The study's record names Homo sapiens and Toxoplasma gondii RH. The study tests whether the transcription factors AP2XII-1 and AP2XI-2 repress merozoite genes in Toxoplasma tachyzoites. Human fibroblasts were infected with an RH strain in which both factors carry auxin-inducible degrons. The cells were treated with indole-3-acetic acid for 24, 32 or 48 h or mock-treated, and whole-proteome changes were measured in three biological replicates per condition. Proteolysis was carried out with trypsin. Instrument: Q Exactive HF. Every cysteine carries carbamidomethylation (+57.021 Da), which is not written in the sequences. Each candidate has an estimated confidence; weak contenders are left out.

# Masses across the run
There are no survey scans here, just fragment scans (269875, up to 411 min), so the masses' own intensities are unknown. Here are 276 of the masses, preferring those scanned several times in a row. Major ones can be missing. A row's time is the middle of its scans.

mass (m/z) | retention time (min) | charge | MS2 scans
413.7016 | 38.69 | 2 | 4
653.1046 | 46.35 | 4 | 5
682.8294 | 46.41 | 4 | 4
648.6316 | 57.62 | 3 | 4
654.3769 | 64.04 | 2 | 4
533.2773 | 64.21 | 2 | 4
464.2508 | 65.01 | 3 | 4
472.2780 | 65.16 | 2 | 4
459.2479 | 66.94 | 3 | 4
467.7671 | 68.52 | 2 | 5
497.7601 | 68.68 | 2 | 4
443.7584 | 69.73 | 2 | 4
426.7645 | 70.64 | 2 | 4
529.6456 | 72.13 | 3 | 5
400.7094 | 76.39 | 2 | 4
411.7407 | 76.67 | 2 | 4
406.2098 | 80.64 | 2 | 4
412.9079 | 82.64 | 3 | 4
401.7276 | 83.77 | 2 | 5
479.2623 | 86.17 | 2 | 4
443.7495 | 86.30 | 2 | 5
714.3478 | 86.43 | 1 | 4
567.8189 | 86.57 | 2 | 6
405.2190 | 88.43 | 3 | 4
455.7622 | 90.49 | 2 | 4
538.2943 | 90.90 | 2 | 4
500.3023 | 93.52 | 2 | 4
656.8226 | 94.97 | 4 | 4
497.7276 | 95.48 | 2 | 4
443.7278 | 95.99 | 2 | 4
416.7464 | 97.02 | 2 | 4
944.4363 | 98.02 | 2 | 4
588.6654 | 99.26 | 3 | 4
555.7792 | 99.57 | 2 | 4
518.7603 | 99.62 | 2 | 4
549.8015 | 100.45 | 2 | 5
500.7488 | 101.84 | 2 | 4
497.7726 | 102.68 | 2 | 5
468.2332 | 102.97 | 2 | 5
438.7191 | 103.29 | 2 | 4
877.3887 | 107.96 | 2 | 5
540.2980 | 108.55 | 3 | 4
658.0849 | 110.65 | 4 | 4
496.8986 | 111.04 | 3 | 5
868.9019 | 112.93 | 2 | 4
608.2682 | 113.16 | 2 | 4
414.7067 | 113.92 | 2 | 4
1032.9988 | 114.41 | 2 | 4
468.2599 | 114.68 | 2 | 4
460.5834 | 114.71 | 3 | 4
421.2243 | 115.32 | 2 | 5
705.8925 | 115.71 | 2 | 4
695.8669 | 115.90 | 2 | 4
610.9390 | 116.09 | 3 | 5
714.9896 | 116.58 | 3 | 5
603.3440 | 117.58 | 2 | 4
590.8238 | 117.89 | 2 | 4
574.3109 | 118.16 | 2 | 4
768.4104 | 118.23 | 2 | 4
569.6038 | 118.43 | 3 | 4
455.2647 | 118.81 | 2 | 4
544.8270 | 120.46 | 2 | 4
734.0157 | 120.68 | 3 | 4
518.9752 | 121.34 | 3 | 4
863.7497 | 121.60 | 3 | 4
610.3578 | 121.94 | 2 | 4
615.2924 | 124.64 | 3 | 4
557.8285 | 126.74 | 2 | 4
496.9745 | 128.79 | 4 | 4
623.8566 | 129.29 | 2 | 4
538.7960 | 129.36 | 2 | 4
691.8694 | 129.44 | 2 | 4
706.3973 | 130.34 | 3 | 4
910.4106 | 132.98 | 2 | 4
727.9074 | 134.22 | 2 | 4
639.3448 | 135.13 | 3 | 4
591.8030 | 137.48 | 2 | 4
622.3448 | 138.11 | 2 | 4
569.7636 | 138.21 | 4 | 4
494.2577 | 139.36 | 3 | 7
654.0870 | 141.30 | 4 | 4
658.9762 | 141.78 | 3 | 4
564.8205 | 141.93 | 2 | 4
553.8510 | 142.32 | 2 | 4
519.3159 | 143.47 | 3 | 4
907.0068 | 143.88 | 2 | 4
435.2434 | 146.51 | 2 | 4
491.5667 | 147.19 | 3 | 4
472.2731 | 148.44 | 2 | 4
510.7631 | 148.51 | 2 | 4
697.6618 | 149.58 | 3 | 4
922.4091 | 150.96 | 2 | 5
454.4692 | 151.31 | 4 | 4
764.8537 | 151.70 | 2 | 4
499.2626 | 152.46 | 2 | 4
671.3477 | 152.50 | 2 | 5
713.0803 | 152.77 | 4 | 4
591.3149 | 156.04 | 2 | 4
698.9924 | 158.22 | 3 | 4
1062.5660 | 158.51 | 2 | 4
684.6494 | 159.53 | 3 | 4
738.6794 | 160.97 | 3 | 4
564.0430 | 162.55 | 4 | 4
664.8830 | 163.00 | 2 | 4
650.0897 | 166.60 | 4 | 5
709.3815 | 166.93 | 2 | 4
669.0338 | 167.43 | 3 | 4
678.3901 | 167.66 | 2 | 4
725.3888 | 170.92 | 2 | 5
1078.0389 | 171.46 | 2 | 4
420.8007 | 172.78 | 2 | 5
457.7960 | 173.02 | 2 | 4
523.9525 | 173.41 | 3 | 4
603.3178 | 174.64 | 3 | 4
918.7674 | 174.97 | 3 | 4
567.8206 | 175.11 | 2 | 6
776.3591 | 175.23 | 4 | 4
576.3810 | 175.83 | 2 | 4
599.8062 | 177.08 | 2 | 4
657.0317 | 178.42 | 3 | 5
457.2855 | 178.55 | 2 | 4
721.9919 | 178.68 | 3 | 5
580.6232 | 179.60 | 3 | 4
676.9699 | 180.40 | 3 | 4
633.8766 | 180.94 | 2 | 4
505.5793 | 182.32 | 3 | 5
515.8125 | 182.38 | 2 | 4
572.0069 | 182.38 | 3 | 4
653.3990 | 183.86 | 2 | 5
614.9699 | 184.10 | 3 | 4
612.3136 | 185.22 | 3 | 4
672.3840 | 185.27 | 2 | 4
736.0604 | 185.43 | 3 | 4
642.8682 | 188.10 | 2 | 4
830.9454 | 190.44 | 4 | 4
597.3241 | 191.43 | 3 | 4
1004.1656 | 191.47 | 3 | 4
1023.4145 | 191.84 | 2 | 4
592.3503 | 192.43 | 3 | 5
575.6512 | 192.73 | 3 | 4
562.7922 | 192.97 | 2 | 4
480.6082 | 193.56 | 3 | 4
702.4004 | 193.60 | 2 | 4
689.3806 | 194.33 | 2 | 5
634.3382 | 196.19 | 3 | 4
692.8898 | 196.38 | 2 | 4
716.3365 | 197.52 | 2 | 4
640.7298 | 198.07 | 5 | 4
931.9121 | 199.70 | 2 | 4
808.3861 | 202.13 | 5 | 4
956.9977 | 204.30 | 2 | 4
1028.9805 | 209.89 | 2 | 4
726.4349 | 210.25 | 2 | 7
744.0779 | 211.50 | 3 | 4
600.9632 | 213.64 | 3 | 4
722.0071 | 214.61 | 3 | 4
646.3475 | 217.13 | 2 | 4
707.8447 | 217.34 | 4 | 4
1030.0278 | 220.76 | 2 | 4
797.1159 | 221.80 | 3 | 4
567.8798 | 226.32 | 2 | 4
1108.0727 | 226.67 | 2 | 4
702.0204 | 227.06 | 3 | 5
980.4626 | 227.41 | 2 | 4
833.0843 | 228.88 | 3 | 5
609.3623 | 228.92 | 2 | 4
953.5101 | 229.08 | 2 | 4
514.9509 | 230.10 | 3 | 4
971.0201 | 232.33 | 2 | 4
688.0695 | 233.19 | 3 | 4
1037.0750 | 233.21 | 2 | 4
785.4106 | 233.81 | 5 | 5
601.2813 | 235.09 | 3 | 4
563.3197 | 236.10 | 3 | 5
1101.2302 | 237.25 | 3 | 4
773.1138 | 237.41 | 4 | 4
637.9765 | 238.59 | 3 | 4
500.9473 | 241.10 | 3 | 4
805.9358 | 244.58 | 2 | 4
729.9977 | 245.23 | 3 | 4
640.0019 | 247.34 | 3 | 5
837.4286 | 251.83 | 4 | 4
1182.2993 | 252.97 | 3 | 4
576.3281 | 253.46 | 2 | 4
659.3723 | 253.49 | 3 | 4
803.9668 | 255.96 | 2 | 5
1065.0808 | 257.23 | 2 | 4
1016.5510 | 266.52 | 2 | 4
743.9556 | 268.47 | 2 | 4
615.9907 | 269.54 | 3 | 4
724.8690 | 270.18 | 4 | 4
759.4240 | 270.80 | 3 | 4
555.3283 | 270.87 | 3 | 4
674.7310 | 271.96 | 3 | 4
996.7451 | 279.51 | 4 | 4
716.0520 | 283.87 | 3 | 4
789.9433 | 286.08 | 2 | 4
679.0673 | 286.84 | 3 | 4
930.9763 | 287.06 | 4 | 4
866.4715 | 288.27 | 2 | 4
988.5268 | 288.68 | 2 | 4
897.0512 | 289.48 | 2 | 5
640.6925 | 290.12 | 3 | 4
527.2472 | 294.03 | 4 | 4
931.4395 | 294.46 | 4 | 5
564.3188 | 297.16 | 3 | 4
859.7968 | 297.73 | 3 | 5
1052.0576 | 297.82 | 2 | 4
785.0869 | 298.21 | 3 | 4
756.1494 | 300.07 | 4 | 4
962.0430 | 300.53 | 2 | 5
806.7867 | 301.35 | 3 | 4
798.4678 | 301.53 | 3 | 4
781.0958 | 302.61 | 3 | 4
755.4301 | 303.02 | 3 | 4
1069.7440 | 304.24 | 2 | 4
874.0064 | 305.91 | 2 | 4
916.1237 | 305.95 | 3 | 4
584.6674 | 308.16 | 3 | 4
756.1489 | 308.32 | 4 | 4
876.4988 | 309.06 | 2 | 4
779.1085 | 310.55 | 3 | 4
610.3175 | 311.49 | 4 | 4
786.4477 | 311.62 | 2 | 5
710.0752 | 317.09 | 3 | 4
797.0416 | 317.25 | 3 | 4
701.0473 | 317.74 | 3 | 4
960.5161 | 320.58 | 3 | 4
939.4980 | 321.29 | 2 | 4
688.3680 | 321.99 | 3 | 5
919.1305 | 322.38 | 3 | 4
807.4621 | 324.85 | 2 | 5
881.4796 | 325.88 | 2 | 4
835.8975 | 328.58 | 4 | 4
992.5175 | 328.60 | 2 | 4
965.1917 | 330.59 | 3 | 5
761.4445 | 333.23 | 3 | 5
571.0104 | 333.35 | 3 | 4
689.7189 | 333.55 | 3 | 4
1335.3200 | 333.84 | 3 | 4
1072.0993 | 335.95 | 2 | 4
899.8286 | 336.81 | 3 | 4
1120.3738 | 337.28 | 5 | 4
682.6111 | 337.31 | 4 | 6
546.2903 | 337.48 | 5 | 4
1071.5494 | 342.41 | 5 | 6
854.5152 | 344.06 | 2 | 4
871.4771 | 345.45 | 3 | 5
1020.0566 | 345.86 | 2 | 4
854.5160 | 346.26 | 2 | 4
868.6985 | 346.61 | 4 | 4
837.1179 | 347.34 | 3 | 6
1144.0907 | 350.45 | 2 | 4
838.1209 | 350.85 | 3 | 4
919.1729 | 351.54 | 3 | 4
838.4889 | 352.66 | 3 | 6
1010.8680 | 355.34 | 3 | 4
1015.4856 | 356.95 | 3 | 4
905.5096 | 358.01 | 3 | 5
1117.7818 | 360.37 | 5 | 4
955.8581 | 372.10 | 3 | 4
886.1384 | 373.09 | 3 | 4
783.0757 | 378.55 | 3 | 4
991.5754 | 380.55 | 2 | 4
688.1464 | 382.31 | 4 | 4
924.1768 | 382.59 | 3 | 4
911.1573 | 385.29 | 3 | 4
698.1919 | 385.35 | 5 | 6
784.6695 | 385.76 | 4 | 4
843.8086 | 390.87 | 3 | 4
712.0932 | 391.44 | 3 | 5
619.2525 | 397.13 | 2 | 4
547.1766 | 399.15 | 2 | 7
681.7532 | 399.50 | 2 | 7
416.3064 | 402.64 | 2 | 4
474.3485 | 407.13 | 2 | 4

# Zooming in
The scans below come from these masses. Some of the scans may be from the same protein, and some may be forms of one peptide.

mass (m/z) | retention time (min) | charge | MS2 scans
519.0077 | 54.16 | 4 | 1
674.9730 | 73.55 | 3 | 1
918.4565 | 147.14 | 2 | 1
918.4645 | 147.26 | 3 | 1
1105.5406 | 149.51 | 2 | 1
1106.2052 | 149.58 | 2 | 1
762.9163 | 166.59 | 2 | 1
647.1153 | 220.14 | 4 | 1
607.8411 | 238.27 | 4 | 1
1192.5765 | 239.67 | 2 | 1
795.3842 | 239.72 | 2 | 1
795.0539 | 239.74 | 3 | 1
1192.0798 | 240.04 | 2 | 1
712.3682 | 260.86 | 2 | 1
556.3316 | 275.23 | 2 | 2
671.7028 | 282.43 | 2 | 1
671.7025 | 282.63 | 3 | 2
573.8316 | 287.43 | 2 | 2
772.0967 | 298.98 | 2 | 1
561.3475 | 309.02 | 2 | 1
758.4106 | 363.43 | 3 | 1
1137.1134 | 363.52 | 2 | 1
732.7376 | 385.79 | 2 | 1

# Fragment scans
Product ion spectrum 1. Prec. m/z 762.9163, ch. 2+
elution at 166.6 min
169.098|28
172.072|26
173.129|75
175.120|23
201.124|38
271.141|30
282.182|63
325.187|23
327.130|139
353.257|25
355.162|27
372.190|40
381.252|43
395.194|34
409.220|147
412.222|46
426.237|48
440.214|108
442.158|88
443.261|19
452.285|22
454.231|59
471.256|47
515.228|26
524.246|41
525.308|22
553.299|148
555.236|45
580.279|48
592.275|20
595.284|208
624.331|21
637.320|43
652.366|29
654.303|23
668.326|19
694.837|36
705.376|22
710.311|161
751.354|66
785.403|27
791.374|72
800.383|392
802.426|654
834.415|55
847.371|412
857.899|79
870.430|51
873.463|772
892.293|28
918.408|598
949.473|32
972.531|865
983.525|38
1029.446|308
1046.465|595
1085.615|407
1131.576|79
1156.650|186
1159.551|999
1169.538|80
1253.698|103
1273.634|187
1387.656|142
Marked peaks:
ion	m/z
y1	175.120
int(PAL)	282.182
int(PALV)	381.252
a5	412.222
b5	440.214
int(PALVA)	452.285
a6	525.308
b6	553.299
b7	652.366
y6	705.376
y7-NH3	785.403
y7	802.426
y8	873.463
y9	972.531
y10	1085.615
y11	1156.650
y12	1253.698
Candidates: {"VGDPALVAPLLCGSR": "99%"}
Further peaks fit a co-eluting peptide: SLGNVVDPNDILQAHDADSFR (3+), giving b2 201.124, b4 372.190, y3 409.220, b5 471.256, y4 524.246, y5 595.284, y6 710.311, y7 847.371, y8 918.408, y9 1046.465, y10 1159.551, y12 1387.656

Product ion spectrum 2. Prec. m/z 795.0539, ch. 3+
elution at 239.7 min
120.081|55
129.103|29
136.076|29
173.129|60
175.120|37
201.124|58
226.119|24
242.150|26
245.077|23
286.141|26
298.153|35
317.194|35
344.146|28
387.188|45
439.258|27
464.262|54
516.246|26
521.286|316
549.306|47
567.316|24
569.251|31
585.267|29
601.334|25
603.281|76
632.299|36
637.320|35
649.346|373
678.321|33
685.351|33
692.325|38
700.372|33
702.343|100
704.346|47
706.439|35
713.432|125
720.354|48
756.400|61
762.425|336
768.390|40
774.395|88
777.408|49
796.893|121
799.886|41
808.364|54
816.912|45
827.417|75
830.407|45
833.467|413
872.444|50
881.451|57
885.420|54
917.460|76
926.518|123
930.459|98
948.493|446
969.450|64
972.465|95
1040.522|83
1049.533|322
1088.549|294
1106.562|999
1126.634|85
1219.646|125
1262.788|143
Marked peaks:
ion	m/z
Imm-F	120.081
a2	173.129
y1	175.120
b2	201.124
int(LQ)	242.150
int(ED)	245.077
int(VAD)	286.141
y3	317.194
b4	387.188
y4	464.262
b5-H2O	516.246
y5	521.286
b6-H2O	603.281
y6	649.346
b7-H2O	702.343
b7	720.354
y7	762.425
y15²⁺	796.893
y8	833.467
y9	948.493
y10	1049.533
y11-H2O	1088.549
y11	1106.562
y12	1219.646
Candidates: {"TVADFSVAEDELGTDALQGFAAR": "99%"}

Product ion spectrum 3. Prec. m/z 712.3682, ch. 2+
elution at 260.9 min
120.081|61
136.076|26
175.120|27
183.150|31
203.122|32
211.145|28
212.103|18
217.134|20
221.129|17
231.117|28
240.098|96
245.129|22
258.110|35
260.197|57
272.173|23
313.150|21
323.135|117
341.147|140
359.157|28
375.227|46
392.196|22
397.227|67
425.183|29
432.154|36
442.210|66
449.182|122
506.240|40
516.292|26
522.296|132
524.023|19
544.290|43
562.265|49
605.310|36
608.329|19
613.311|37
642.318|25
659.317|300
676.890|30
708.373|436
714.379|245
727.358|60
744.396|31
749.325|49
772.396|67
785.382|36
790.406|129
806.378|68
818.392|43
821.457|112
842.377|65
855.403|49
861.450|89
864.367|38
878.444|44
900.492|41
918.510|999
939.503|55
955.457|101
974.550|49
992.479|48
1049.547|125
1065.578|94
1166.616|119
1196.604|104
Marked peaks:
ion	m/z
Imm-F	120.081
int(PI-CO)	183.150
int(PI)	211.145
int(FP-CO)	217.134
b2-H2O	240.098
int(FP)	245.129
b2	258.110
y2	260.197
b3-H2O	341.147
b3	359.157
y3	375.227
int(PIW)	397.227
int(WFD)	449.182
y4	522.296
int(FPIW)	544.290
int(IWFD)	562.265
int(PIWFD)	659.317
y5	708.373
y6	821.457
y7-H2O	900.492
y7	918.510
y8	1065.578
Candidates: {"EQTFPIWFDLK": "99%"}

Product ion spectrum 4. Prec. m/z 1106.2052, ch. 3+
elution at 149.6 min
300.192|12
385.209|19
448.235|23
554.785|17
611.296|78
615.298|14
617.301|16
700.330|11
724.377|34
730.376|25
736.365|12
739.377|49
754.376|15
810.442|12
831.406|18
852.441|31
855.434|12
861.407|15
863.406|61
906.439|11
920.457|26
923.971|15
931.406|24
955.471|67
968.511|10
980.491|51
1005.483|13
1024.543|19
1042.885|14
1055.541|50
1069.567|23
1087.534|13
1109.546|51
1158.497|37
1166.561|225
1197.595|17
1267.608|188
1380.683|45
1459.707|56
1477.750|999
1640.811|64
Marked peaks:
ion	m/z
int(LAEA)	385.209
y3	448.235
y4	611.296
y5	724.377
y12-H2O²⁺	730.376
y12²⁺	739.377
b8	810.442
y6	852.441
b10	968.511
y7	980.491
b11	1055.541
y8	1109.546
y9	1166.561
b13	1197.595
y10	1267.608
y11	1380.683
y12	1477.750
y13	1640.811
Candidates: {"ILAEAPQSSASAACASGTYPLTGEQQIYLCR selected as M+3": "99%"}

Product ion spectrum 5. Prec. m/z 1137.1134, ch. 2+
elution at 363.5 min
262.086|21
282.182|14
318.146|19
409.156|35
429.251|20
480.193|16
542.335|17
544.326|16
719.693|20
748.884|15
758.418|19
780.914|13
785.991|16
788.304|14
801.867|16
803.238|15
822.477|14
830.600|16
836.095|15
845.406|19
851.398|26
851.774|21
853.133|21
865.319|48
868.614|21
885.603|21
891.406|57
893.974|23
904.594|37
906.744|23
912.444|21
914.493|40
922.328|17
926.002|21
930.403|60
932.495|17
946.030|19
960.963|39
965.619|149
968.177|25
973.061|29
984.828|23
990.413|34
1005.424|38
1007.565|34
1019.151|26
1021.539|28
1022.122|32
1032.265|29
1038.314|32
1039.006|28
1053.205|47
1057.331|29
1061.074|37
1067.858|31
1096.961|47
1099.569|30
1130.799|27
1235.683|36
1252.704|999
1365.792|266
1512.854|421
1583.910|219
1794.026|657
Marked peaks:
ion	m/z
b2	262.086
int(API)	282.182
b3	409.156
int(FAPI)	429.251
b4	480.193
int(PIAFL)	542.335
y4	544.326
y10-NH3	1235.683
y10	1252.704
y11	1365.792
y12	1512.854
y13	1583.910
y15	1794.026
Candidates: {"TCFAPIAFLPLQQLEQQLR": "99%"}

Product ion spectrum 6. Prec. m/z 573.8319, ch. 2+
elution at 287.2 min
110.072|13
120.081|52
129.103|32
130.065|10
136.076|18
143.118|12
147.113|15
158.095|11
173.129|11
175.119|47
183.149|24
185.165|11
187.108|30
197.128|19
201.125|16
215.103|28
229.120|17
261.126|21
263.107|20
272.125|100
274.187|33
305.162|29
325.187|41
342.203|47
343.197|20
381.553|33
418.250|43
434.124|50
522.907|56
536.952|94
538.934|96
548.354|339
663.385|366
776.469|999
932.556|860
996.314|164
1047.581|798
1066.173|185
Marked peaks:
ion	m/z
Imm-F	120.081
y1-NH3	158.095
y1	175.119
a2	187.108
int(LD-CO)	201.125
b2	215.103
int(LD)	229.120
b3	272.125
y2-NH3	305.162
int(LDL)	342.203
y3-NH3	418.250
y4	548.354
y5	663.385
y6	776.469
y8	932.556
y9	1047.581
Candidates: {"VDGVLDLLFR": "99%"}

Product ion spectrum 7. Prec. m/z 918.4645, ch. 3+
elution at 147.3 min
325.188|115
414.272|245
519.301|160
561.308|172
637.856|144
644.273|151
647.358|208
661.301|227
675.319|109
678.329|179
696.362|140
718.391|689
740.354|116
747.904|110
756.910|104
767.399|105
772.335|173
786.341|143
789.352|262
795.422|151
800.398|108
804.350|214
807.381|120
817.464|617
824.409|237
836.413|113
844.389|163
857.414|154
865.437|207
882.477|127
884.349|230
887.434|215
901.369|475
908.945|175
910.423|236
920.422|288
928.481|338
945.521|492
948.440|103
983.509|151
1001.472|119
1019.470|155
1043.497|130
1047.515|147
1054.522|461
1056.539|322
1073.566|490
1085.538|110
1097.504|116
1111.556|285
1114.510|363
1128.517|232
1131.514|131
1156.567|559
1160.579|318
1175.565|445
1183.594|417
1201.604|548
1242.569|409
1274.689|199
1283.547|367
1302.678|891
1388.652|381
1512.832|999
Marked peaks:
ion	m/z
y4	414.272
b6	561.308
y7-H2O	800.398
b9-NH3	844.389
b10	948.440
y9-CH4SO	983.509
b11-H2O	1001.472
b11	1019.470
y9	1047.515
y11	1175.565
b13-H2O	1201.604
Candidates: {"AGGYLVDNASALSLSSAGATQEQM[Oxidation]PLGK selected as M+1": "60%"}

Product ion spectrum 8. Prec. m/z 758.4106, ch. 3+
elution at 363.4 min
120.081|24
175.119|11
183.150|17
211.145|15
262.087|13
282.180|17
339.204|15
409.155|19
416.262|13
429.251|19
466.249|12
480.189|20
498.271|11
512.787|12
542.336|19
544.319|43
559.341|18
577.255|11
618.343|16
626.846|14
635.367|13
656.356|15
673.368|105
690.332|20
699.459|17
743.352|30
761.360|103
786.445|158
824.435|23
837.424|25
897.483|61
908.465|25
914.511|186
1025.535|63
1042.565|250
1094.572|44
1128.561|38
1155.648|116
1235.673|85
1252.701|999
The same neutral mass as scan 5, at another charge and at about the same time. The peaks in common include that scan's b2, b3, b4, y4 and y10.
Marked peaks:
ion	m/z
Imm-F	120.081
y1	175.119
int(PI-CO)	183.150
int(PI)	211.145
b2	262.087
int(API)	282.180
int(PLQ)	339.204
b3	409.155
y3	416.262
int(FAPI)	429.251
b4	480.189
y8-H2O²⁺	512.787
int(PIAFL)	542.336
y4	544.319
b5	577.255
y10-NH3²⁺	618.343
y10²⁺	626.846
y5	673.368
b6	690.332
b7-H2O	743.352
b7	761.360
y6	786.445
y7-NH3	897.483
y7	914.511
y8-NH3	1025.535
y8	1042.565
y9	1155.648
y10-NH3	1235.673
y10	1252.701
Candidates: {"TCFAPIAFLPLQQLEQQLR": "99%"}

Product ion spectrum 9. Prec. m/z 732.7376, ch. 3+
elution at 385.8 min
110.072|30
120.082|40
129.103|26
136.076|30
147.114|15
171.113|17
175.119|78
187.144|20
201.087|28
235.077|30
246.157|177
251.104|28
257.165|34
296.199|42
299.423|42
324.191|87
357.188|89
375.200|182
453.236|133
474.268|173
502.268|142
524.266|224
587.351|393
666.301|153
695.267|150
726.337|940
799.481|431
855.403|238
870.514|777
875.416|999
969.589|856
Marked peaks:
ion	m/z
Imm-Y	136.076
int(GL)	171.113
y1	175.119
b2	235.077
int(YS)	251.104
y3-NH3	357.188
y4	502.268
y7	799.481
b8	855.403
y8	870.514
y9	969.589
Candidates: {"SM[Oxidation]YSSGLLLSAVVAALLQAQR selected as M+2": "90%"}

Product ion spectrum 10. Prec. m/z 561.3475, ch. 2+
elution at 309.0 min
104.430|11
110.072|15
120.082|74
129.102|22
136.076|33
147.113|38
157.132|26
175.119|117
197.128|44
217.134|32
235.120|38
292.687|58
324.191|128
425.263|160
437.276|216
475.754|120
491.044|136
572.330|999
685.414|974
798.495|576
Marked peaks:
ion	m/z
Imm-H	110.072
Imm-F	120.082
y1	175.119
a2	197.128
b3	324.191
y3	425.263
b4	437.276
y4	572.330
y5	685.414
y6	798.495
Candidates: {"[Gln->pyro-Glu]-QLVLLFLHR": "99%"}

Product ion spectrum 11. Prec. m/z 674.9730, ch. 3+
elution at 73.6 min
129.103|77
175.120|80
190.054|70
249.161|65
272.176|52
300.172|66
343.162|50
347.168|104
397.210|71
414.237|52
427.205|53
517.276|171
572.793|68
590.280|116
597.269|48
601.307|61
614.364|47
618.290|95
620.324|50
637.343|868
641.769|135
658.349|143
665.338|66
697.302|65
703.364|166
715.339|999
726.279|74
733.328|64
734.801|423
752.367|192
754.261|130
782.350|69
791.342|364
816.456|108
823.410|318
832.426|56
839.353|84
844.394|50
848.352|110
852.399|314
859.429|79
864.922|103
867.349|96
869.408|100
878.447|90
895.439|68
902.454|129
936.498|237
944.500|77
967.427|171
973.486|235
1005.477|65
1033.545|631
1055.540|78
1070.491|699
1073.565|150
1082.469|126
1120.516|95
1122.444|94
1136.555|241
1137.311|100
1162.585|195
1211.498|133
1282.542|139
Marked peaks:
ion	m/z
a2	129.103
y1	175.120
b4	343.162
y3	347.168
y6	618.290
y12²⁺	641.769
y7	715.339
y14²⁺	734.801
y15²⁺	791.342
y8	852.399
y9	967.427
y11	1211.498
y12	1282.542
Candidates: {"GVEGVLGEAEDDHPGVDGDR": "99%"}

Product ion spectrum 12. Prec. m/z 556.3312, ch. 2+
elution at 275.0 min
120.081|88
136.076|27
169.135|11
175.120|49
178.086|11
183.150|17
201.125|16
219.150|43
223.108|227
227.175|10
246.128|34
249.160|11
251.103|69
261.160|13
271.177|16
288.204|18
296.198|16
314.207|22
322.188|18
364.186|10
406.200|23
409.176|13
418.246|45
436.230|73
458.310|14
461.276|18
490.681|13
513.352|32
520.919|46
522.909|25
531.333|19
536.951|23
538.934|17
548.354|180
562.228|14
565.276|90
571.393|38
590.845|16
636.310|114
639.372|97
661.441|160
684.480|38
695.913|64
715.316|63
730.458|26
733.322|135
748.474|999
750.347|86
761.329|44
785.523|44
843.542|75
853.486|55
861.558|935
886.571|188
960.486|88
Marked peaks:
ion	m/z
Imm-F	120.081
Imm-Y	136.076
y1	175.120
int(LS)	201.125
a2	223.108
b2	251.103
int(LF)	261.160
y2-NH3	271.177
y2	288.204
int(LSL-H2O)	296.198
int(LSL)	314.207
b3	364.186
y3-NH3	418.246
int(SLLF)	461.276
y4-NH3	531.333
y4	548.354
y5	661.441
y6-H2O	730.458
y6	748.474
y7-H2O	843.542
y7	861.558
Candidates: {"SYLSLLFLR": "99%"}
Further peaks fit a co-eluting peptide: LLTTLLALVR (2+), giving b2 227.175, y4 458.310, y5 571.393, y6 684.480, y7 785.523, y8 886.571

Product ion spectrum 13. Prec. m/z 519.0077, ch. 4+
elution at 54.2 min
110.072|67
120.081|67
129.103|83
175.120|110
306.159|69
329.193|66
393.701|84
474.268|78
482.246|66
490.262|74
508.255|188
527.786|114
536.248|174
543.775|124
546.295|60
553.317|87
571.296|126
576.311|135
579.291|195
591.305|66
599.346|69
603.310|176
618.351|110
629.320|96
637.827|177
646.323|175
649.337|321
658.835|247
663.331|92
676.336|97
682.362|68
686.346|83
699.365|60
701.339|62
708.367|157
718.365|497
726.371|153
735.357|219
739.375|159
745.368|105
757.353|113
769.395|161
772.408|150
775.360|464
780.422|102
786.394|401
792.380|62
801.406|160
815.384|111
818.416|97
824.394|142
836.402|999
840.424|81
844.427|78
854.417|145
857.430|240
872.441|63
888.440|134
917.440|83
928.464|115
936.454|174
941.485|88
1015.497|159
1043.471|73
Marked peaks:
ion	m/z
Imm-H	110.072
b2²⁺	129.103
y1	175.120
y2	306.159
y6²⁺	393.701
y9²⁺	508.255
y4	536.248
y10²⁺	543.775
y11²⁺	579.291
y5	649.337
b15²⁺	769.395
y6	786.394
b7	815.384
y7	857.430
y8	928.464
y9	1015.497
Candidates: {"KKNDEEATAASAAHLTEMR": "99%"}

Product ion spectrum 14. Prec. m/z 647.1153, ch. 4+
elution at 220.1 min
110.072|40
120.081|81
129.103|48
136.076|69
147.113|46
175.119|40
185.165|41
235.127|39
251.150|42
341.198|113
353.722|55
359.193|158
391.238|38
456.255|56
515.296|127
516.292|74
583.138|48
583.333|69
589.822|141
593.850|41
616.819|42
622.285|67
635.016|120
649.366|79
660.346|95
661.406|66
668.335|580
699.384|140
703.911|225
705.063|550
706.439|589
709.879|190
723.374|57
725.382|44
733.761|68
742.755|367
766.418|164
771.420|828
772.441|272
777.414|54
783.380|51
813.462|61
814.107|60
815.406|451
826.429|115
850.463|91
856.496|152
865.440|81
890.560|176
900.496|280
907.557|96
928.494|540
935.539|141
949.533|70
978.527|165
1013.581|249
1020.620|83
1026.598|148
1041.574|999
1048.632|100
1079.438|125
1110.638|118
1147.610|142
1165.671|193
Marked peaks:
ion	m/z
Imm-H	110.072
Imm-F	120.081
y1-H2O	129.103
y1	147.113
int(LH)	251.150
y3	359.193
b4	456.255
y13³⁺	515.296
y10²⁺	583.333
b10²⁺	589.822
b16³⁺	635.016
b6	668.335
y12²⁺	703.911
b18³⁺	705.063
b19³⁺	742.755
y13²⁺	772.441
b7	815.406
a8	900.496
b8	928.494
a9	1013.581
b9	1041.574
y10	1165.671
Candidates: {"RGELPDFLLHLQAQQRPLLPDK selected as M+1": "99%"}

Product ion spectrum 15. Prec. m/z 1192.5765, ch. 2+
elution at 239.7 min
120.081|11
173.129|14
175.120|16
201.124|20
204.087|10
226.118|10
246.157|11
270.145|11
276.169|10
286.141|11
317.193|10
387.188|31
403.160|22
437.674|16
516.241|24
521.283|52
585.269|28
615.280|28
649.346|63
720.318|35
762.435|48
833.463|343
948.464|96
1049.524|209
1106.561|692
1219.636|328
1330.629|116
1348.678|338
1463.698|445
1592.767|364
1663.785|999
Marked peaks:
ion	m/z
Imm-F	120.081
a2	173.129
y1	175.120
b2	201.124
y2	246.157
int(VAD)	286.141
y3	317.193
b4	387.188
b5-H2O	516.241
y5	521.283
y6	649.346
y7	762.435
y8	833.463
y10	1049.524
y11	1106.561
y12	1219.636
y13	1348.678
y14	1463.698
y15	1592.767
y16	1663.785
Candidates: {"TVADFSVAEDELGTDALQGFAAR selected as M+1": "99%"}

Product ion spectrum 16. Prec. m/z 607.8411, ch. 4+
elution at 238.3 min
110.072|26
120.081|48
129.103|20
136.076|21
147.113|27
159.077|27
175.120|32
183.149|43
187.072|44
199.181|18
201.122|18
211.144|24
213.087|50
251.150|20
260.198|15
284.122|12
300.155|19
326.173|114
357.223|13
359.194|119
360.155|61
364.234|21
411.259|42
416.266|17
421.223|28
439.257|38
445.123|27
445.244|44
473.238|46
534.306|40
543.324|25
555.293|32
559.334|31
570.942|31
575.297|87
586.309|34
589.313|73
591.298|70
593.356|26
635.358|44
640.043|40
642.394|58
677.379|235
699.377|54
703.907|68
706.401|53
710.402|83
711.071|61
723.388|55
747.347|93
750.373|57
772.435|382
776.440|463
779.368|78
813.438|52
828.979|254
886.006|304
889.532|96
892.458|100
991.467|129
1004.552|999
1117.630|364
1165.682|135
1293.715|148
Marked peaks:
ion	m/z
Imm-H	110.072
Imm-F	120.081
y1-H2O	129.103
y1	147.113
a2	159.077
b2	187.072
b3	300.155
int(LPD)	326.173
y3	359.194
int(PDF)	360.155
int(LLH)	364.234
int(LLPD)	439.257
int(LPDF)	473.238
y12²⁺	703.907
y18³⁺	710.402
b13-NH3²⁺	723.388
y13²⁺	772.435
y14²⁺	828.979
y10	1165.682
y11	1293.715
Candidates: {"GELPDFLLHLQAQQRPLLPDK": "90%"}

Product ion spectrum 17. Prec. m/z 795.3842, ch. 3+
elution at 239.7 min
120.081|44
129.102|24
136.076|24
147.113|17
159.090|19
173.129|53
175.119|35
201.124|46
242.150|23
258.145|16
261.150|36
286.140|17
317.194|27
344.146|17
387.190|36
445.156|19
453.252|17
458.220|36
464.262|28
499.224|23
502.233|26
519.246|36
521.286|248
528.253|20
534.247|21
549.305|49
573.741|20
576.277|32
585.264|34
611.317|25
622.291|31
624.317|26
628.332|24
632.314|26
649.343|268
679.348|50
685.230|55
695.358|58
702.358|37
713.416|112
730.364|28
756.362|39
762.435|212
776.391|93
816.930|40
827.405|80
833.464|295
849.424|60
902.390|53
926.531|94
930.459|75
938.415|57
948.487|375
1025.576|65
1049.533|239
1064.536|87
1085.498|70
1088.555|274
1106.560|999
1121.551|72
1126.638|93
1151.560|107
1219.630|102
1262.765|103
Marked peaks:
ion	m/z
Imm-F	120.081
a2	173.129
y1	175.119
b2	201.124
int(LQ)	242.150
int(SVA)	258.145
y5²⁺	261.150
int(VAD)	286.140
y3	317.194
b4	387.190
int(AEDE)	445.156
y4	464.262
y5	521.286
b5	534.247
y6-NH3	632.314
y6	649.343
b7-H2O	702.358
y7	762.435
y8	833.464
y9	948.487
y10	1049.533
y11-H2O	1088.555
y11	1106.560
y12	1219.630
Candidates: {"TVADFSVAEDELGTDALQGFAAR selected as M+1": "99%"}

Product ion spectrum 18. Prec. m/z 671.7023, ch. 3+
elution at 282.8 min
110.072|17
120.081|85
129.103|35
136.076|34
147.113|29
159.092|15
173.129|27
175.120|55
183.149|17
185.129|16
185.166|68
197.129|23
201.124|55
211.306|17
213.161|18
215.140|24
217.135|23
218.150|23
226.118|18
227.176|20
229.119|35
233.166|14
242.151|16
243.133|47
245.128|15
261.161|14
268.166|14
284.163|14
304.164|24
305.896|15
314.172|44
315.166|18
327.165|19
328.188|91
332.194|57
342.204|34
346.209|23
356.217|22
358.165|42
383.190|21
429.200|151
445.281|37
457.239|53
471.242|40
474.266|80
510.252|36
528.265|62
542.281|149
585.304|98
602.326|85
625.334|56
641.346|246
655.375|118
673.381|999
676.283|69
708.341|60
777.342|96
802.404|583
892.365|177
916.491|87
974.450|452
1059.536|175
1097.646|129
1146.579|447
Marked peaks:
ion	m/z
y1-H2O	129.103
y1	147.113
a2	185.166
y2-NH3	201.124
b2	213.161
y2	218.150
int(LEA)	314.172
b3	328.188
y3	346.209
int(DLEA)	429.200
y4-NH3	457.239
y4	474.266
y5-NH3	585.304
y5	602.326
b6	641.346
y7	802.404
y10	1059.536
y11	1146.579
Candidates: {"LVDLEAILSGSLEAQQQAK": "99%"}

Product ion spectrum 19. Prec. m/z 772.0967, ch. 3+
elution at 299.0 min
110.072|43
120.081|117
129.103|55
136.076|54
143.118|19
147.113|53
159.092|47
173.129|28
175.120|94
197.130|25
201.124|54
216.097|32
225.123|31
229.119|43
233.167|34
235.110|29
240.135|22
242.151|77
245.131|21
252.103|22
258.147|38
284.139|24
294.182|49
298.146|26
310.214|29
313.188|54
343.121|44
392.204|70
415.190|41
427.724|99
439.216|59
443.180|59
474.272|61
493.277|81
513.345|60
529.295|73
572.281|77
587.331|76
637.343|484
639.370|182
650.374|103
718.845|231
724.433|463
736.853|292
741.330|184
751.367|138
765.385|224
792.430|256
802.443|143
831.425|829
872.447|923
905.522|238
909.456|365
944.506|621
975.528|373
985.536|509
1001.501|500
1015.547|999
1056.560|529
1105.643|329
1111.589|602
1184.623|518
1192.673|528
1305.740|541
Marked peaks:
ion	m/z
Imm-H	110.072
Imm-F	120.081
int(VT-CO)	173.129
y1	175.120
int(VT)	201.124
int(EV)	229.119
int(QL)	242.151
int(LAQ)	313.188
b7-H2O²⁺	392.204
b8-H2O²⁺	427.724
b9²⁺	493.277
y5	637.343
y7	831.425
b8	872.447
y8	944.506
b9	985.536
y9	1015.547
b10	1056.560
y10-NH3	1111.589
b11	1184.623
Candidates: {"RVSEEVTALAQLALGHPFFAR selected as M+2": "90%"}

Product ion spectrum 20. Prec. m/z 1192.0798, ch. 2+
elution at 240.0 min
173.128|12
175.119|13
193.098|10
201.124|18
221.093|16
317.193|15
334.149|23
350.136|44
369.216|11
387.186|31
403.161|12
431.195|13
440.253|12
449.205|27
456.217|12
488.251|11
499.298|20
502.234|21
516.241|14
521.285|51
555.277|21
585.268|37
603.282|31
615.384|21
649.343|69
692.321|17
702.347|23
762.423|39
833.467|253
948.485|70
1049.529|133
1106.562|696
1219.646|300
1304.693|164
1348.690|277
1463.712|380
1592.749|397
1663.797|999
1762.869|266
The same neutral mass as scan 2, at another charge and at about the same time. Shared peaks include that scan's y5, y6, y7, y8, y9, y10, y11 and y12.
Marked peaks:
ion	m/z
a2	173.128
y1	175.119
b2	201.124
y3	317.193
int(DFS)	350.136
b4	387.186
int(DFSV)	449.205
b5-H2O	516.241
y5	521.285
b6-H2O	603.282
y6	649.343
b7-H2O	702.347
y7	762.423
y8	833.467
y9	948.485
y10	1049.529
y11	1106.562
y12	1219.646
y13	1348.690
y14	1463.712
y15	1592.749
y16	1663.797
y17	1762.869
Candidates: {"TVADFSVAEDELGTDALQGFAAR": "99%"}

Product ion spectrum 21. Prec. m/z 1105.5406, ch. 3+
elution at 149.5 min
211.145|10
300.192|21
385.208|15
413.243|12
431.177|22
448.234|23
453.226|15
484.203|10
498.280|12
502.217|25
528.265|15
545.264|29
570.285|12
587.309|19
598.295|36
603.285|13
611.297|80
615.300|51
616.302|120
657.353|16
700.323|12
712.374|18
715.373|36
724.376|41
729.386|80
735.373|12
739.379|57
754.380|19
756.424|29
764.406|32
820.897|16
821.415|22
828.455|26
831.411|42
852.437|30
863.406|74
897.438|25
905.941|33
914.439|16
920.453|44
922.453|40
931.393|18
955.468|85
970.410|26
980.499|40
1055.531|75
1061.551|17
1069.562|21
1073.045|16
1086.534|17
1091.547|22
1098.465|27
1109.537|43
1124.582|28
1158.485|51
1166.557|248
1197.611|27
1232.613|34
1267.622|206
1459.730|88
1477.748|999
Marked peaks:
ion	m/z
int(PL)	211.145
int(LAEA)	385.208
y3	448.234
y4	611.297
y5	724.376
y12²⁺	739.379
y13²⁺	820.897
y6	852.437
y7	980.499
b11	1055.531
y8-H2O	1091.547
y8	1109.537
y9	1166.557
b13	1197.611
y10	1267.622
y12-H2O	1459.730
y12	1477.748
Candidates: {"ILAEAPQSSASAACASGTYPLTGEQQIYLCR selected as M+1": "90%"}

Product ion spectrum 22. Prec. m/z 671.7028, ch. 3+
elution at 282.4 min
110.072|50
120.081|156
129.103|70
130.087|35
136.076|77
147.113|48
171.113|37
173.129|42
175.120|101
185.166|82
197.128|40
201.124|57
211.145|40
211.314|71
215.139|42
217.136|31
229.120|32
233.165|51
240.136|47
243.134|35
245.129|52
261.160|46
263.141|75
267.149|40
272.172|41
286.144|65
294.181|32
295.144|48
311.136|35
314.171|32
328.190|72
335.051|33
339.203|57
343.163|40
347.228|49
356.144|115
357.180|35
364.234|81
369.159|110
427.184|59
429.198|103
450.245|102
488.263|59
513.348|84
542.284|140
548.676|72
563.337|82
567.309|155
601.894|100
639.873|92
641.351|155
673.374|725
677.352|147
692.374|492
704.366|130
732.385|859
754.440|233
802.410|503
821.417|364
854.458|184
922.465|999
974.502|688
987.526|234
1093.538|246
Same precursor as scan 18 and at about the same time. The peaks in common include scan 18's b3, b6, y1 and y7.
Marked peaks:
ion	m/z
y1-H2O	129.103
y1-NH3	130.087
y1	147.113
a2	185.166
y2-NH3	201.124
int(LEA)	314.171
b3	328.190
int(DLEA)	429.198
b6	641.351
y6	673.374
b7	754.440
y7	802.410
Candidates: {"LVDLEAILSGSLEAQQQAK": "90%"}

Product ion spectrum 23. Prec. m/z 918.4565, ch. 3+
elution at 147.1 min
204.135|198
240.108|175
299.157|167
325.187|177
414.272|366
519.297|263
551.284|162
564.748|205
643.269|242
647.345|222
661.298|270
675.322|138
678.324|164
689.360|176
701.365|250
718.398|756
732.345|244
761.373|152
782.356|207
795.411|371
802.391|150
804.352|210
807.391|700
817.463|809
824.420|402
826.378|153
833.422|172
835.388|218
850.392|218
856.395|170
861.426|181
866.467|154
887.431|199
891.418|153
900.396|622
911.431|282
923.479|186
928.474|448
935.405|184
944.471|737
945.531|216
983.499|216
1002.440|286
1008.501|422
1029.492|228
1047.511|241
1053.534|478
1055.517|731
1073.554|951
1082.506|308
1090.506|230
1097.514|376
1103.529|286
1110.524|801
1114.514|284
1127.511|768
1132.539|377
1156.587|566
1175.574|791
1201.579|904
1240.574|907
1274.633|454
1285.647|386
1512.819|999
Marked peaks:
ion	m/z
y2	204.135
y4	414.272
y6	689.360
y16-NH3²⁺	802.391
b11-NH3	1002.440
y9-H2O	1029.492
y9	1047.511
y11	1175.574
b13-H2O	1201.579
Candidates: {"AGGYLVDNASALSLSSAGATQEQM[Oxidation]PLGK selected as M+1": "60%"}

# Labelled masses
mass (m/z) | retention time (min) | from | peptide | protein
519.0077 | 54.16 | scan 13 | KKNDEEATAASAAHLTEMR | Exportin-5 C-terminal domain-containing protein (V4Z0I5)
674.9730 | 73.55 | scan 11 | GVEGVLGEAEDDHPGVDGDR | Exportin-5 C-terminal domain-containing protein (V4Z0I5)
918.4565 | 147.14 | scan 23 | AGGYLVDNASALSLSSAGATQEQM[Oxidation]PLGK selected as M+1 (uncertain) | Exportin-5 C-terminal domain-containing protein (V4Z0I5), if the peptide is right
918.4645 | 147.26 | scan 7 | AGGYLVDNASALSLSSAGATQEQM[Oxidation]PLGK selected as M+1 (uncertain) | Exportin-5 C-terminal domain-containing protein (V4Z0I5), if the peptide is right
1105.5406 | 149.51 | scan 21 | ILAEAPQSSASAACASGTYPLTGEQQIYLCR selected as M+1 | Exportin-5 C-terminal domain-containing protein (V4Z0I5)
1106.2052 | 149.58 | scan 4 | ILAEAPQSSASAACASGTYPLTGEQQIYLCR selected as M+3 | Exportin-5 C-terminal domain-containing protein (V4Z0I5)
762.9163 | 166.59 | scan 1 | VGDPALVAPLLCGSR | Exportin-5 C-terminal domain-containing protein (V4Z0I5)
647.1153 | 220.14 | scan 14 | RGELPDFLLHLQAQQRPLLPDK selected as M+1 | Exportin-5 C-terminal domain-containing protein (V4Z0I5)
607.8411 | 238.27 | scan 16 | GELPDFLLHLQAQQRPLLPDK | Exportin-5 C-terminal domain-containing protein (V4Z0I5)
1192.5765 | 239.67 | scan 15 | TVADFSVAEDELGTDALQGFAAR selected as M+1 | Exportin-5 C-terminal domain-containing protein (V4Z0I5)
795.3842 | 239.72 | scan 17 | TVADFSVAEDELGTDALQGFAAR selected as M+1 | Exportin-5 C-terminal domain-containing protein (V4Z0I5)
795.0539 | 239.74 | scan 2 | TVADFSVAEDELGTDALQGFAAR | Exportin-5 C-terminal domain-containing protein (V4Z0I5)
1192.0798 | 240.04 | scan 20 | TVADFSVAEDELGTDALQGFAAR | Exportin-5 C-terminal domain-containing protein (V4Z0I5)
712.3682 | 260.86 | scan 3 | EQTFPIWFDLK | Exportin-5 C-terminal domain-containing protein (V4Z0I5)
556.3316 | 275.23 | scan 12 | SYLSLLFLR | Exportin-5 C-terminal domain-containing protein (V4Z0I5)
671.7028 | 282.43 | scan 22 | LVDLEAILSGSLEAQQQAK | Exportin-5 C-terminal domain-containing protein (V4Z0I5)
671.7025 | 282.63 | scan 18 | LVDLEAILSGSLEAQQQAK | Exportin-5 C-terminal domain-containing protein (V4Z0I5)
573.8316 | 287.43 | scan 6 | VDGVLDLLFR | Exportin-5 C-terminal domain-containing protein (V4Z0I5)
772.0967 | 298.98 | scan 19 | RVSEEVTALAQLALGHPFFAR selected as M+2 | Exportin-5 C-terminal domain-containing protein (V4Z0I5)
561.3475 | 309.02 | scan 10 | [Gln->pyro-Glu]-QLVLLFLHR | Exportin-5 C-terminal domain-containing protein (V4Z0I5)
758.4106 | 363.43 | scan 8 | TCFAPIAFLPLQQLEQQLR | Exportin-5 C-terminal domain-containing protein (V4Z0I5)
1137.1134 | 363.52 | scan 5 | TCFAPIAFLPLQQLEQQLR | Exportin-5 C-terminal domain-containing protein (V4Z0I5)
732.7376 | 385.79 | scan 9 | SM[Oxidation]YSSGLLLSAVVAALLQAQR selected as M+2 | Exportin-5 C-terminal domain-containing protein (V4Z0I5)

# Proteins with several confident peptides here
- Scans 1, 2, 3, 4, 5, 6, 8, 9, 10, 11, 12, 13, 14, 15, 16, 17, 18, 19, 20, 21 and 22: 15 peptides of Exportin-5 C-terminal domain-containing protein (TGVEG_288460, V4Z0I5, Toxoplasma gondii). These scans cover residues 530-549, 553-567, 656-678, 703-745, 826-844, 901-910, 912-942, 1324-1342, 1364-1372, 1487-1506, 1510-1528 and 1530-1550 of its 1816 residues. Scans 7 and 23 may belong here too.